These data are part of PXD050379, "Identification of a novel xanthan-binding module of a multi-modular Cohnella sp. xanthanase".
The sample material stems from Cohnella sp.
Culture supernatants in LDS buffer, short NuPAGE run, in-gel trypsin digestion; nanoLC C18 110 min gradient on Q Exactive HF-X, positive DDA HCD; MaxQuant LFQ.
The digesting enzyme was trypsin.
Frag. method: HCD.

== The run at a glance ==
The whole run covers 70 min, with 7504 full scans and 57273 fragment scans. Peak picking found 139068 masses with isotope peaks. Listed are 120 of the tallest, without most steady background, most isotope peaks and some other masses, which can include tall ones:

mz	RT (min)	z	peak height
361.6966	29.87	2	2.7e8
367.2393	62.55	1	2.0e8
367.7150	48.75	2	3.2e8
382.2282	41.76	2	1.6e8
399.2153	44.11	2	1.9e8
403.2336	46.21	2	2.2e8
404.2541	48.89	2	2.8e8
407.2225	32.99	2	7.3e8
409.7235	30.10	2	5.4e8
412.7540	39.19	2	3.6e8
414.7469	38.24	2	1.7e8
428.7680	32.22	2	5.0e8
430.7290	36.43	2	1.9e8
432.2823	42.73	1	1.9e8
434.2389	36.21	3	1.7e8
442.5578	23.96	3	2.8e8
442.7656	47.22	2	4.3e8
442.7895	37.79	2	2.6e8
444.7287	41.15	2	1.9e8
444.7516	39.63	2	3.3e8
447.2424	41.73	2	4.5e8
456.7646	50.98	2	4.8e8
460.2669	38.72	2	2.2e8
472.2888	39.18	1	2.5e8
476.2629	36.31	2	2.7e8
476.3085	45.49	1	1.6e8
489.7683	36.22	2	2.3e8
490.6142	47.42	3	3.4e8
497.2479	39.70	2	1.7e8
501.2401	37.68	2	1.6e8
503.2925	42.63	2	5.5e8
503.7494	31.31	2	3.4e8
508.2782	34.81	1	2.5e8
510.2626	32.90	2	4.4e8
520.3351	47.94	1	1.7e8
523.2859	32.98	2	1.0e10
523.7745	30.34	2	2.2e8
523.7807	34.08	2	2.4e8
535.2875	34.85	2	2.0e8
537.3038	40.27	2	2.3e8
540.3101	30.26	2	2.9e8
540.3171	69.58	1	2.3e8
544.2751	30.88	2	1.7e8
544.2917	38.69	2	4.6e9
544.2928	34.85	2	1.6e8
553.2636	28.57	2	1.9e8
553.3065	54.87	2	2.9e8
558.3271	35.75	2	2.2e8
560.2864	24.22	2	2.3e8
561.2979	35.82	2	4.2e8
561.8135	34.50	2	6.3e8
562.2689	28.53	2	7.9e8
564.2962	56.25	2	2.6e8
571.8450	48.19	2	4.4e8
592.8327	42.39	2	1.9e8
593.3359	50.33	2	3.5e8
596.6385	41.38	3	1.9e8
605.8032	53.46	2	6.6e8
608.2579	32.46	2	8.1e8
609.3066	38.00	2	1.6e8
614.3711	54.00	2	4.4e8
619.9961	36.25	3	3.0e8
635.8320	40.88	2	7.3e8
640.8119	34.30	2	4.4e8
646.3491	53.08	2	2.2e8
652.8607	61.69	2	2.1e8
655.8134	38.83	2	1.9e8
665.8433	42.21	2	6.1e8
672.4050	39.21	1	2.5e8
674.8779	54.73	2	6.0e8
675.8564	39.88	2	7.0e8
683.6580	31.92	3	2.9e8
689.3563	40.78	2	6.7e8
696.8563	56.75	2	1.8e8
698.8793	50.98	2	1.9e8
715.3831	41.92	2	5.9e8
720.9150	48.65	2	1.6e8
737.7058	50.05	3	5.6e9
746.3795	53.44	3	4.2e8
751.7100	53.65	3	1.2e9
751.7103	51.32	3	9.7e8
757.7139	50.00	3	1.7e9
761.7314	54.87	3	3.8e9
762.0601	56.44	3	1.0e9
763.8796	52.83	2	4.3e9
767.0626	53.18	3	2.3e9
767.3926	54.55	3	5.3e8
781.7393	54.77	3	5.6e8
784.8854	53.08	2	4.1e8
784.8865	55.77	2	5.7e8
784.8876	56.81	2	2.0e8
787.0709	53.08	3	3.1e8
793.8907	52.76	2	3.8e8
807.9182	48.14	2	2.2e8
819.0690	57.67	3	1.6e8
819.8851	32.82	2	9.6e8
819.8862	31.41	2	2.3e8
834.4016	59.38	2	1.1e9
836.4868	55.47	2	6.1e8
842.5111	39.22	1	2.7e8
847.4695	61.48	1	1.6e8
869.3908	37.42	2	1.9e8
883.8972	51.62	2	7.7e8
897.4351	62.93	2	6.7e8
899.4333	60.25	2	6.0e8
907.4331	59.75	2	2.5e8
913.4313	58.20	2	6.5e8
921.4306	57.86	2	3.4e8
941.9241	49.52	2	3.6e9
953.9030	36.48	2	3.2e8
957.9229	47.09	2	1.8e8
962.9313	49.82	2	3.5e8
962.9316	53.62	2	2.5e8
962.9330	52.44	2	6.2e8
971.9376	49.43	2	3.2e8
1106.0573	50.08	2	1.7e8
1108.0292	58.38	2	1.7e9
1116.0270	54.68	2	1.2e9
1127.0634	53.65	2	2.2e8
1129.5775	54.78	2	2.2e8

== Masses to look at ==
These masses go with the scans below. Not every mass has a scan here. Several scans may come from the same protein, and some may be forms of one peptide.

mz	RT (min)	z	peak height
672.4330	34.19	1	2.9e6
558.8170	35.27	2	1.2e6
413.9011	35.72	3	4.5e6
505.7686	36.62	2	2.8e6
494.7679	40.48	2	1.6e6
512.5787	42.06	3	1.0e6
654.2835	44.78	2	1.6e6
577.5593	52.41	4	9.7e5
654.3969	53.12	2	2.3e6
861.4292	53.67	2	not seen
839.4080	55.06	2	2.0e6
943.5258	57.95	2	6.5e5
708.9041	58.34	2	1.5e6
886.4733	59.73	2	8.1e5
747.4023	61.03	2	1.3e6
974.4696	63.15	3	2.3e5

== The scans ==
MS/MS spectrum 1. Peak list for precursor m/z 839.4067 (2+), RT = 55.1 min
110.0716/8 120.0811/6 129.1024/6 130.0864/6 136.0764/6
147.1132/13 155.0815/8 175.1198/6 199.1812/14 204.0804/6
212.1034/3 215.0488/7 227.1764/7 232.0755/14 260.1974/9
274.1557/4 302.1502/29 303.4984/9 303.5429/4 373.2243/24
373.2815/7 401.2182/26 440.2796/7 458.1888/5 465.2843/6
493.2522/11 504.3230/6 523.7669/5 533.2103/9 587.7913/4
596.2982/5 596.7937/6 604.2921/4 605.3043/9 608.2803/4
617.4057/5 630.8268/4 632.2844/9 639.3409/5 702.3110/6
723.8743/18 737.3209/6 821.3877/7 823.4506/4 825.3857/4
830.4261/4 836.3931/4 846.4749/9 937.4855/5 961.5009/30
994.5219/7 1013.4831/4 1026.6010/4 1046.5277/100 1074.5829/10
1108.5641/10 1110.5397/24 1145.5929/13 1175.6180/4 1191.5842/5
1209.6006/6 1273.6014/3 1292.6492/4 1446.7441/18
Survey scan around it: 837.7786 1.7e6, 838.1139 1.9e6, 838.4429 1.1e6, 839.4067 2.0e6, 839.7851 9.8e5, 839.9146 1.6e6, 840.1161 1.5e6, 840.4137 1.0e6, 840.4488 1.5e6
What each peak is: y1 +R (175.1198) | y4 +GNF (493.2522) | y5 +D (608.2803) | y6 +E (737.3209) | y7 +V (836.3931) | y9 +PL (1046.5277) | y9^2+ (523.7669) | y10 +V (1145.5929) | y11 +F (1292.6492) | y13 +PG (1446.7441) | y13^2+ (723.8743) | b2 +AC(cam) (232.0755) | b5 +PGF (533.2103) | b6 +V (632.2844) | a2 (204.0804) | a6 (604.2921) | internal PGF (302.1502) | internal PGFV (401.2182) | F immonium (120.0811)
Proposed sequence: AC(cam)PGFVPLVEDGNFR - high, 99%

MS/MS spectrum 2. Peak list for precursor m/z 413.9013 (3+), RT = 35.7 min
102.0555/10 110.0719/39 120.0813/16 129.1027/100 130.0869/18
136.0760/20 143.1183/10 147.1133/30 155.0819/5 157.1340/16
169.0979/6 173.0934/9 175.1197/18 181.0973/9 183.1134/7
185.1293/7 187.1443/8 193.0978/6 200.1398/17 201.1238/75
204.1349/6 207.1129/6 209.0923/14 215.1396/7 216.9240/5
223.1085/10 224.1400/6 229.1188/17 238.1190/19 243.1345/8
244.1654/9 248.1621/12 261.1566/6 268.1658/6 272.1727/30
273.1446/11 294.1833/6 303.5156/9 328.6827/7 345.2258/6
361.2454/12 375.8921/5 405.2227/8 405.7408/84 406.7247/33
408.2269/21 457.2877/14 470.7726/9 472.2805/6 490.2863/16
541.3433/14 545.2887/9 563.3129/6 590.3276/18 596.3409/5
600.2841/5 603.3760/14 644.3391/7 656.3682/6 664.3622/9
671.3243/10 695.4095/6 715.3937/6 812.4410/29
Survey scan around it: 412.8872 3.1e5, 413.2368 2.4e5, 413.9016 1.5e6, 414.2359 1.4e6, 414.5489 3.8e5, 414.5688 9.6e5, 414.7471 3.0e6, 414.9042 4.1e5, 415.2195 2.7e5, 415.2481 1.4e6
What each peak is: y1 +K (147.1133) | y2 +G (204.1349) | y3 +G (261.1566) | y4 +F (408.2269) | y5 +H (545.2887) | y5^2+ (273.1446) | y7 +AV (715.3937) | y8 +P (812.4410) | y8^2+ (406.7247) | y9^2+ +K (470.7726) | b2 +DL (229.1188) | b6 (596.3409) | b7 +V (695.4095) | y1-18 (129.1027) | y1-17 (130.0869) | a2 (201.1238) | internal PAV (268.1658) | internal PAVH (405.2227) | H immonium (110.0719) | F immonium (120.0813)
Proposed sequence: DLAKPAVHFGGK - high, 99%

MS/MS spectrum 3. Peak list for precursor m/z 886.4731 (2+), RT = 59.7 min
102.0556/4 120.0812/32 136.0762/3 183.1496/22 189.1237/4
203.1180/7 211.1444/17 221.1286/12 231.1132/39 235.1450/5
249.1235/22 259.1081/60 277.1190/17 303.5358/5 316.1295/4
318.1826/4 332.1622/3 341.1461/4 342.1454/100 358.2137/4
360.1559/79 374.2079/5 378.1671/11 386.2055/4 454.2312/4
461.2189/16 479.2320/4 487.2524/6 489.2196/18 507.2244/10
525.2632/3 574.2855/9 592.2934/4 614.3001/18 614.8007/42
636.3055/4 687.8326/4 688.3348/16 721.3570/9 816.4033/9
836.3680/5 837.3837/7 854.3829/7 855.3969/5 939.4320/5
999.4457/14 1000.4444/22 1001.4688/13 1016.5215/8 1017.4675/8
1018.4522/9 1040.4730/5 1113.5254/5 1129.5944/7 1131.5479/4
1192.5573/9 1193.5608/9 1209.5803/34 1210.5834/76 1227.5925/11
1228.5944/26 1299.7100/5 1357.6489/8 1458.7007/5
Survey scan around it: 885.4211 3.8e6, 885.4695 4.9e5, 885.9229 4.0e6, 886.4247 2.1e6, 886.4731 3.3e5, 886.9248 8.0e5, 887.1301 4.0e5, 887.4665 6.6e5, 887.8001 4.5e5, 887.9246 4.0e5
What each peak is: y7 (816.4033) | y9 +TV (1016.5215) | y10 +I (1129.5944) | y12 +AV (1299.7100) | b4-18 (341.1461) | b5-18 (454.2312) | b6-18 (525.2632) | E immonium (102.0556)
Proposed sequence: ADATIAVITVPWAEASR picked at isotope +1 - low, 45%; or EVGVPFREYLNRHR - very low, 20%

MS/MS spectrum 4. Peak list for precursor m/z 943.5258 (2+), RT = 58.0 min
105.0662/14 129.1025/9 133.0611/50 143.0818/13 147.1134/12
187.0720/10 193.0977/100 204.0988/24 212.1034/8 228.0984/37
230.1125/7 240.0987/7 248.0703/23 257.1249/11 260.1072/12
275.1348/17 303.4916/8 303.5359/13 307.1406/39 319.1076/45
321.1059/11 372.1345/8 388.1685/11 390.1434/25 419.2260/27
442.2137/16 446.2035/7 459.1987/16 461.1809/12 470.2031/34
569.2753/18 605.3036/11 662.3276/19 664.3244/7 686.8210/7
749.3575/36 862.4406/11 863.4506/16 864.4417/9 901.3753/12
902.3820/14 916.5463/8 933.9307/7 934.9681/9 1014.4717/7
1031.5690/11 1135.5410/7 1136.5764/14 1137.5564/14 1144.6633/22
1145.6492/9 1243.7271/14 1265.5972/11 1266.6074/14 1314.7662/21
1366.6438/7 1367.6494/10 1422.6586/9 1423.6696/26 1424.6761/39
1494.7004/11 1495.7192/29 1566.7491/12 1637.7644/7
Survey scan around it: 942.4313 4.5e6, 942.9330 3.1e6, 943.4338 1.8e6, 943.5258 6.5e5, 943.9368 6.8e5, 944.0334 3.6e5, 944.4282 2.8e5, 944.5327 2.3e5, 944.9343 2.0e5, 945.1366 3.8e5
What each peak is: y1 +K (147.1134) | y10 (916.5463) | y11 +D (1031.5690) | y12 +L (1144.6633) | y13 +V (1243.7271) | y14 +A (1314.7662) | b2 +MQ (260.1072) | b3 +Q (388.1685) | b4 +A (459.1987) | y1-18 (129.1025)
Proposed sequence: MQQAIAVLDSGVGGLTVVK - fairly high, 90%
Probably co-isolated: SC(cam)AAAGTEC(cam)LISGWGNTK [z=2] - b2 (248.0703) | b3 (319.1076) | b4 (390.1434) | y4 (419.2260) | b5 (461.1809) | y5 (605.3036) | y6 (662.3276) | y7 (749.3575) | y8 (862.4406)

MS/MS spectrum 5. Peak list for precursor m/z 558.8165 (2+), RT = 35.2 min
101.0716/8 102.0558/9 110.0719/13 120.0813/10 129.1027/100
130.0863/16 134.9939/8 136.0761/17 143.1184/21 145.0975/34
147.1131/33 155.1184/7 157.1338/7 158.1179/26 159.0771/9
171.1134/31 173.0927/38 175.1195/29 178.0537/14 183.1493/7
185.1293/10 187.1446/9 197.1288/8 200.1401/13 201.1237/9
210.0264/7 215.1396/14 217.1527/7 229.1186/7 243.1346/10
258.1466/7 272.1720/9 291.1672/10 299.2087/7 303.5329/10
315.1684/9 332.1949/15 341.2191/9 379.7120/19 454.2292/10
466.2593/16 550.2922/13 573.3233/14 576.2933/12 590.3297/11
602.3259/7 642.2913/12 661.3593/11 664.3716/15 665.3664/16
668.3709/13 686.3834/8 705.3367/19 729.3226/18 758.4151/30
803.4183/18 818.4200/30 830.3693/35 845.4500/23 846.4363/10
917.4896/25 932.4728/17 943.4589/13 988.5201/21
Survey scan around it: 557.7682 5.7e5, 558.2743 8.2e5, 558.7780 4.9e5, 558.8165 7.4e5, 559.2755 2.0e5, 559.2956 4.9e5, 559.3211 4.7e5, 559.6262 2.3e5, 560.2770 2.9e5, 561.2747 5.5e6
What each peak is: y1 +R (175.1195) | y4 +LC(cam)Q (576.2933) | y5 +E (705.3367) | y6 +L (818.4200) | y7 +V (917.4896) | y8 +A (988.5201) | b2 +KA (200.1401) | b3 +V (299.2087) | Q immonium (101.0716) | E immonium (102.0558)
Proposed sequence: KAVLELC(cam)QR - high, 99%

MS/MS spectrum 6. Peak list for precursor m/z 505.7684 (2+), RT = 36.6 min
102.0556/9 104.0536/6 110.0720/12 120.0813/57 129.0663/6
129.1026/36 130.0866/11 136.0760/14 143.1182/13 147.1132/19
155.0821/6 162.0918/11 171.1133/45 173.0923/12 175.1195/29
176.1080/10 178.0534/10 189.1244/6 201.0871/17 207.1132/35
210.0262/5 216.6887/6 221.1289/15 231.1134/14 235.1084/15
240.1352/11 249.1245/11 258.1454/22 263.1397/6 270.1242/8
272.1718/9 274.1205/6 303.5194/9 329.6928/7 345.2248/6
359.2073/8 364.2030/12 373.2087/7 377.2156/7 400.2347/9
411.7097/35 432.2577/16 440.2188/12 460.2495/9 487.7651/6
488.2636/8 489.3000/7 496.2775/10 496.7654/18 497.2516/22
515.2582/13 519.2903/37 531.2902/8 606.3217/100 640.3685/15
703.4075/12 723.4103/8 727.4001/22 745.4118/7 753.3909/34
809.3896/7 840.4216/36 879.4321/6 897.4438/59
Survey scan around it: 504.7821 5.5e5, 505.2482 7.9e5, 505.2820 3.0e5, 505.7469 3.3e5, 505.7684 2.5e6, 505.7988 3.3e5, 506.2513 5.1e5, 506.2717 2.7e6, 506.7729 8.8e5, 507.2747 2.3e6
What each peak is: y1 +R (175.1195) | y3 +AV (345.2248) | y4 +S (432.2577) | y5 +S (519.2903) | y6 +S (606.3217) | y7 +F (753.3909) | y8 +S (840.4216) | y9 +G (897.4438) | b2 +LG (171.1133) | b3 +S (258.1454) | y8-18^2+ (411.7097) | y9-18 (879.4321) | y9-18^2+ (440.2188) | b3-18 (240.1352) | a2 (143.1182) | parent-18^2+ (496.7654) | parent-17^2+ (497.2516) | internal SF-28 (207.1132) | internal SF (235.1084) | F immonium (120.0813)
Proposed sequence: LGSFSSSAVR - high, 99%

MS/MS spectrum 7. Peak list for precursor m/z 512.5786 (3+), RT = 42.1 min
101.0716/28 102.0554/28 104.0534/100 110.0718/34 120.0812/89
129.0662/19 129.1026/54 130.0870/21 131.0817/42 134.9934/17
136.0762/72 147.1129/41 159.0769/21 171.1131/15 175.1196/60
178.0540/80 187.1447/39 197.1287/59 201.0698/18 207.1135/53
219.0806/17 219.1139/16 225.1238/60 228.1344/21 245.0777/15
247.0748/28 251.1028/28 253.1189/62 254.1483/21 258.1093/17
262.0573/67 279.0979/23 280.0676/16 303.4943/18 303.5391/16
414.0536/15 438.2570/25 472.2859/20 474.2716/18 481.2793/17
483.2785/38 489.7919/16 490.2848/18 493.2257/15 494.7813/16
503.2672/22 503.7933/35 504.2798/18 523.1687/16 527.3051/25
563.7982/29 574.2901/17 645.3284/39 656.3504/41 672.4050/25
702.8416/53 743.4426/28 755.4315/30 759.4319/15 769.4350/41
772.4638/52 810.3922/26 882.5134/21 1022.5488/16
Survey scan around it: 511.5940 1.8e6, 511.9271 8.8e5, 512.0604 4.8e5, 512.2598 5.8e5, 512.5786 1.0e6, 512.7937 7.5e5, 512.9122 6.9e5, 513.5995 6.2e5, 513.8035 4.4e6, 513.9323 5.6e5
What each peak is: y1 +R (175.1196) | y4 +SHK (527.3051) | y5 +E (656.3504) | y6 +L (769.4350) | y7 +L (882.5134) | y9^2+ +DE (563.7982) | y10^2+ +Y (645.3284) | y11^2+ +D (702.8416) | b2 +MD (247.0748) | a2 (219.0806) | internal DYDE (523.1687) | E immonium (102.0554) | M immonium (104.0534) | H immonium (110.0718) | Y immonium (136.0762)
Proposed sequence: MDYDELLESHKR - high, 99%

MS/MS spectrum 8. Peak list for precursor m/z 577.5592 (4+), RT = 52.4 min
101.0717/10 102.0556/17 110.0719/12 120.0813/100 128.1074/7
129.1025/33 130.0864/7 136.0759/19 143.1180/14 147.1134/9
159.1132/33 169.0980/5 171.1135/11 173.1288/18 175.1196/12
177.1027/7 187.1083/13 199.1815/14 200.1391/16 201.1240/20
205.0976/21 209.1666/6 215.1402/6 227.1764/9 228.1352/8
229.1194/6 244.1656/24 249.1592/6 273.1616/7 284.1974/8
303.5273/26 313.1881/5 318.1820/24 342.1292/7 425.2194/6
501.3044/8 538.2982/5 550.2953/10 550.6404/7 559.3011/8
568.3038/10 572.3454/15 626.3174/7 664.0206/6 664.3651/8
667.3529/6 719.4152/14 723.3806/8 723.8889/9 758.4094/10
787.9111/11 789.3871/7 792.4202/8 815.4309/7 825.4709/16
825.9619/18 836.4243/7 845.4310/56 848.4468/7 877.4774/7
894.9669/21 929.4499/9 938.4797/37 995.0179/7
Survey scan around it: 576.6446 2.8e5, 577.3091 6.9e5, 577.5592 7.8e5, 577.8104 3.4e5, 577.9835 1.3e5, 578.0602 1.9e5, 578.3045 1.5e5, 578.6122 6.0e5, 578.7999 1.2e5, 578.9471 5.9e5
What each peak is: -
Proposed sequence: none found

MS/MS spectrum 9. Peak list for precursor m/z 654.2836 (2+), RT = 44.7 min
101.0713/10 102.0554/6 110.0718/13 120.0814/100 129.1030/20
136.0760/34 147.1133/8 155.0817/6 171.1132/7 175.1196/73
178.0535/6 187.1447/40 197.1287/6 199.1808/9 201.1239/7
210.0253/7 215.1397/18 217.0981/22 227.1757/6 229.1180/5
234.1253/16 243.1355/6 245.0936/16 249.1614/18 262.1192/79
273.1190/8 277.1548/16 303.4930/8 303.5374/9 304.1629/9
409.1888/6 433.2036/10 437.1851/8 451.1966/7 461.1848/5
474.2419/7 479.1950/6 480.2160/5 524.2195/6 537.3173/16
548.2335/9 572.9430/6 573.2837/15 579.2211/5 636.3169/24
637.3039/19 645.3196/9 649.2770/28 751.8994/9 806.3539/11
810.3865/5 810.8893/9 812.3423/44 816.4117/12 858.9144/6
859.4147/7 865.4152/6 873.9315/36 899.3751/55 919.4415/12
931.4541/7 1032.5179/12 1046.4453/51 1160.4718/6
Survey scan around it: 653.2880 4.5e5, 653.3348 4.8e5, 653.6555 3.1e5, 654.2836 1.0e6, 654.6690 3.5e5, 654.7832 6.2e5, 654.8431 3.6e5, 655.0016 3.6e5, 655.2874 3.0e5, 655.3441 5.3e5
What each peak is: y1 +R (175.1196) | y2 +E (304.1629) | y3 +E (433.2036) | y4 +D (548.2335) | y5 +T (649.2770) | y6 +Y (812.3423) | y7 +S (899.3751) | y8 +F (1046.4453) | b2 +FN (262.1192) | b3 +F (409.1888) | b2-17 (245.0936) | b4-17 (479.1950) | a2 (234.1253) | E immonium (102.0554) | F immonium (120.0814) | Y immonium (136.0760)
Proposed sequence: FNFSYTDEER - high, 99%

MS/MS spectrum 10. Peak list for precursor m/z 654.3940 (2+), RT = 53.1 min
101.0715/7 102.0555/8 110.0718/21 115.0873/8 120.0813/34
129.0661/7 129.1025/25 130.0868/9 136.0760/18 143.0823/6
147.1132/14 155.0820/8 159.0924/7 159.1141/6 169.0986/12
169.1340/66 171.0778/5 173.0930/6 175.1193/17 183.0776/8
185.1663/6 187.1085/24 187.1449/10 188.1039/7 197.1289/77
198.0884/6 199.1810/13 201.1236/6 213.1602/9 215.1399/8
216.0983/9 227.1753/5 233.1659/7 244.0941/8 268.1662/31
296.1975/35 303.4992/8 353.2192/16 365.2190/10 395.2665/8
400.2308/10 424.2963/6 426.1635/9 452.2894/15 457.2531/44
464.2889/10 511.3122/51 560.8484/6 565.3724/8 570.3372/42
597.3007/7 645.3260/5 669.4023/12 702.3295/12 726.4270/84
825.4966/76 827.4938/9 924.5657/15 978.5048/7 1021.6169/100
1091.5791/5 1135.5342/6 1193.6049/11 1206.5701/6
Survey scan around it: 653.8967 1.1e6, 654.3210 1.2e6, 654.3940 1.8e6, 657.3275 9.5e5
What each peak is: y1 +R (175.1193) | y4 +PGA (400.2308) | y5 +G (457.2531) | y6 +I (570.3372) | y7 +V (669.4023) | y8 +G (726.4270) | y9 +V (825.4966) | y10 +V (924.5657) | y11 +P (1021.6169) | y11^2+ (511.3122) | y12^2+ +V (560.8484) | b2 +VS (187.1085) | b2-18 (169.0986) | b3-18 (268.1662) | b4-18 (365.2190) | b5-18 (464.2889) | a2 (159.1141) | internal GA-28 (101.0715) | internal GA (129.0661) | internal GP (155.0820) | internal VP-28 (169.1340) | internal VI-28 (185.1663) | internal VP (197.1289) | internal VI (213.1602) | internal VPV (296.1975) | internal PVVG (353.2192) | internal VPVV (395.2665) | internal PVVGV (452.2894) | internal PVVGVI (565.3724)
Proposed sequence: VSVPVVGVIGPGAR picked at isotope +1 - fairly high, 90%

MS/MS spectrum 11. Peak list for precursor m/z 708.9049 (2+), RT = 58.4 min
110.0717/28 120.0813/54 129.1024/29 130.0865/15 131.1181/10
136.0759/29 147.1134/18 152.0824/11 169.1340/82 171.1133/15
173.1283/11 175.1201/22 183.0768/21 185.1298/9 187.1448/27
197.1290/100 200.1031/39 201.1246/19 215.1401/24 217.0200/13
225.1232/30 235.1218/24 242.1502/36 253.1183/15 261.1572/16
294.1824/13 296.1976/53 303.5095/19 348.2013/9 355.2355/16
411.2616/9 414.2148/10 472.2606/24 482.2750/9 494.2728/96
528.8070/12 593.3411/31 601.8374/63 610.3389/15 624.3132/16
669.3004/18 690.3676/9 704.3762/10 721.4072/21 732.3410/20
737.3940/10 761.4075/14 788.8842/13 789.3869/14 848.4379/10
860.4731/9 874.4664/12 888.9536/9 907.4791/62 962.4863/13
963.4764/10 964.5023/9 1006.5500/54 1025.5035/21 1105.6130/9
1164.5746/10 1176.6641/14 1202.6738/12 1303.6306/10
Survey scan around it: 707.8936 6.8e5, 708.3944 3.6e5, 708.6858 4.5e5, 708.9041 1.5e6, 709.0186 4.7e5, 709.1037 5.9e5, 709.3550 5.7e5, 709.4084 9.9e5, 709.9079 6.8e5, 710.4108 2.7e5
What each peak is: y5 (494.2728) | y6 +V (593.3411) | y7 +Q (721.4072) | y8 +W (907.4791) | y9 +V (1006.5500) | y10 +V (1105.6130) | y11 +P (1202.6738) | y11^2+ (601.8374) | b2 +LT (215.1401) | b4 +PV (411.2616) | y3-18 (242.1502) | y7-17 (704.3762) | b2-18 (197.1290) | b3-18 (294.1824) | a2 (187.1448) | internal PVV (296.1976) | internal PHI (348.2013) | internal VWQ (414.2148) | internal PVVW (482.2750) | internal PVVWQ (610.3389) | H immonium (110.0717)
Proposed sequence: LTPVVWQVPHIGA - high, 99%

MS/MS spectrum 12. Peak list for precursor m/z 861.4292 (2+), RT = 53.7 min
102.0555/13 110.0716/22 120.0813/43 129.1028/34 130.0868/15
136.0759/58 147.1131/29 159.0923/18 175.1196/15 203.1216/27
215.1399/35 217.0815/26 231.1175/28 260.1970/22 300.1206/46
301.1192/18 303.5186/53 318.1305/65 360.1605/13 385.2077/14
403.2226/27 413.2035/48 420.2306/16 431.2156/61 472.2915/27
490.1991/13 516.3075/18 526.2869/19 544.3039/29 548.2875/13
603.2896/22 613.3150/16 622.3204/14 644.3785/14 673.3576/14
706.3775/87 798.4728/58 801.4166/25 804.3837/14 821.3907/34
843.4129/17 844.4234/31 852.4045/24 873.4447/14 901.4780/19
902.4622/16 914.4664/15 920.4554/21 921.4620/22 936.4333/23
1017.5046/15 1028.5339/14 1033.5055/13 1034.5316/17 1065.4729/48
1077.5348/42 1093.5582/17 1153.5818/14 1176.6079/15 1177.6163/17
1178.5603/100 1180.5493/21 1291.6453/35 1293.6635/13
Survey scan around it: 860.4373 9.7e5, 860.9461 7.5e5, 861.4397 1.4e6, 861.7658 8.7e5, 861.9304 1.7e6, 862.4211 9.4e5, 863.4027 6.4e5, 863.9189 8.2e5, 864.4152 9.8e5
What each peak is: y1 +K (147.1131) | y2 +L (260.1970) | y6 (706.3775) | y8 +DD (936.4333) | y9 +E (1065.4729) | y10 +L (1178.5603) | y11 +I (1291.6453) | b2 +TD (217.0815) | b3 +T (318.1305) | b4 +L (431.2156) | b5 +I (544.3039) | y1-18 (129.1028) | y1-17 (130.0868) | y7-17 (804.3837) | b3-18 (300.1206) | b4-18 (413.2035) | b5-18 (526.2869) | a4 (403.2226) | a5 (516.3075) | internal TL (215.1399) | E immonium (102.0555) | Y immonium (136.0759)
Proposed sequence: TDTLILEDDPYGELK - high, 99%

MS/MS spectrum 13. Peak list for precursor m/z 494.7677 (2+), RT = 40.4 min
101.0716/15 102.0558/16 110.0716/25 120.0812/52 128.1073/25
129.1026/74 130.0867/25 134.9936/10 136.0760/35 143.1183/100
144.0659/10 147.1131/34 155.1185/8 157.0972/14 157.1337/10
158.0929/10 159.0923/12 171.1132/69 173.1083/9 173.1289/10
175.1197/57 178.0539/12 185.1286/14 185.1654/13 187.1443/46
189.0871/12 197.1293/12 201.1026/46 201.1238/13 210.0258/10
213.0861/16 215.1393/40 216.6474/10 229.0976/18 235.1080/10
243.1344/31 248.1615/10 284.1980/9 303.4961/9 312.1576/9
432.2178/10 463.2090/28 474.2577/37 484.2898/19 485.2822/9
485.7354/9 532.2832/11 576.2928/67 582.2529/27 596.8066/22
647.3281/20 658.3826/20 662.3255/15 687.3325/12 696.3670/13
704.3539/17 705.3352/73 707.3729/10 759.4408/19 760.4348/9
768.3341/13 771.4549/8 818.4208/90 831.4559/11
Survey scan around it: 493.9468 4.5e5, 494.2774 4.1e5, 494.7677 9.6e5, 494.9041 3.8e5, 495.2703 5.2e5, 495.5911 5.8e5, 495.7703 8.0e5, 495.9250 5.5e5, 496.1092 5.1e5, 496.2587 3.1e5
Against scan 5, this peptide measures about 128.10 Da lighter. Recurring here: that scan's y1, y4, y5 and y6. Shifted by that mass: that scan's b3 to 171.1132 (b2 here).
What each peak is: y1 +R (175.1197) | y3 +C(cam)Q (463.2090) | y4 +L (576.2928) | y5 +E (705.3352) | y6 +L (818.4208) | b2 +AV (171.1132) | b3 +L (284.1980) | y1-17 (158.0929) | y5-18 (687.3325) | a2 (143.1183) | Q immonium (101.0716) | E immonium (102.0558)
Proposed sequence: AVLELC(cam)QR - medium, 80%

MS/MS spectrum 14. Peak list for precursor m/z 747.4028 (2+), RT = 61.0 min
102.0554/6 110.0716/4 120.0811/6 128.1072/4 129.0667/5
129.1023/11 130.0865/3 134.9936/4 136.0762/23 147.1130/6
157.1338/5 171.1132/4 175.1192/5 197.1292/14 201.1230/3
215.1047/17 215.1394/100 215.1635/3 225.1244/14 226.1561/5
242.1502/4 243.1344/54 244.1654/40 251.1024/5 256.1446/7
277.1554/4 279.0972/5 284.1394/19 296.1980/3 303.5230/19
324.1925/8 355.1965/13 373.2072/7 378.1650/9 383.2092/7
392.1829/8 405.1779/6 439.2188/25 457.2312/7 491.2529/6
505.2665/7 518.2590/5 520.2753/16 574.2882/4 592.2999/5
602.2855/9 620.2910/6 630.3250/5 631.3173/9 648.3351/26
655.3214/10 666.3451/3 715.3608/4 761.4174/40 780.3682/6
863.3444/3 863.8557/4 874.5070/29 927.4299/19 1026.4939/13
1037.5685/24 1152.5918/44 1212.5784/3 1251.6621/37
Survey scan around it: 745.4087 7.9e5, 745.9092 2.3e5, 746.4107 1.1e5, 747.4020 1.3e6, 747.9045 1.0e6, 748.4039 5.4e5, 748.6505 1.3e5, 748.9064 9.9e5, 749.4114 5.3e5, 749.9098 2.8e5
What each peak is: -
Proposed sequence: unknown

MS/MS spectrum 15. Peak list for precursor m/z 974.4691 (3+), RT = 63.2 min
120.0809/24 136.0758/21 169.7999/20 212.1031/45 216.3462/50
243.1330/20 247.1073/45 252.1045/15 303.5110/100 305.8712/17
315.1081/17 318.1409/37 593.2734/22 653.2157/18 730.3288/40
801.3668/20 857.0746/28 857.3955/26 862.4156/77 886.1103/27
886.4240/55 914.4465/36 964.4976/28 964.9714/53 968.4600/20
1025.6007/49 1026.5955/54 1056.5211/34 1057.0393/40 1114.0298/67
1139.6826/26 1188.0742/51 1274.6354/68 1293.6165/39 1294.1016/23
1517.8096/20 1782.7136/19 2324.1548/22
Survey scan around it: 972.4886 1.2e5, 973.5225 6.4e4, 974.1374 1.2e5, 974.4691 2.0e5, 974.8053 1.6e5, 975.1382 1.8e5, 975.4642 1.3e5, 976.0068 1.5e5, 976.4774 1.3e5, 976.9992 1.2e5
What each peak is: -
Proposed sequence: unassigned

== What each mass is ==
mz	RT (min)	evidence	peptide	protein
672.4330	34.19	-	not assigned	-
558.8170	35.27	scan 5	KAVLELC(cam)QR	PLP-dependent aminotransferase family protein (A0ABT6TML6)
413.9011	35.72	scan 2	DLAKPAVHFGGK	glgC
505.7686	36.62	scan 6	LGSFSSSAVR	PLP-dependent aminotransferase family protein (A0ABT6TML6)
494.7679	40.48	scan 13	AVLELC(cam)QR (uncertain)	PLP-dependent aminotransferase family protein (A0ABT6TML6), if the peptide is right
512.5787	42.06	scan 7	MDYDELLESHKR	glgC
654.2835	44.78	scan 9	FNFSYTDEER	PLP-dependent aminotransferase family protein (A0ABT6TML6)
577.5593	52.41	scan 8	not assigned	-
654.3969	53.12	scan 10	VSVPVVGVIGPGAR picked at isotope +1	racE
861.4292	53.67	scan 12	TDTLILEDDPYGELK	PLP-dependent aminotransferase family protein (A0ABT6TML6)
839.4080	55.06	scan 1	AC(cam)PGFVPLVEDGNFR	racE
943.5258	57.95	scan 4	MQQAIAVLDSGVGGLTVVK	racE
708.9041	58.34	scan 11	LTPVVWQVPHIGA	racE
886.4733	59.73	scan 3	ADATIAVITVPWAEASR picked at isotope +1 (only a guess)	glgC, if the peptide is right
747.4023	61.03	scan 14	not assigned	-
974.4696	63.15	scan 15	not assigned	-

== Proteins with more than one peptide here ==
- Scans 1, 4, 10 and 11: 4 peptides of Glutamate racemase (racE, A0ABT6TIW5, Cohnella hashimotonis). These scans cover residues 1-19, 87-100, 143-157 and 259-271 of its 271 residues.
- Scans 2 and 7: 2 peptides of Glucose-1-phosphate adenylyltransferase (glgC, A0ABT6TEQ3, Cohnella hashimotonis). These scans cover residues 25-36 and 133-144 of its 387 residues. Scan 3 may belong here too.
- Scans 5, 6, 9 and 12: 4 peptides of PLP-dependent aminotransferase family protein (KB449_19495, A0ABT6TML6, Cohnella hashimotonis). These scans cover residues 9-18, 185-208 and 371-380 of its 399 residues. Scan 13 may belong here too.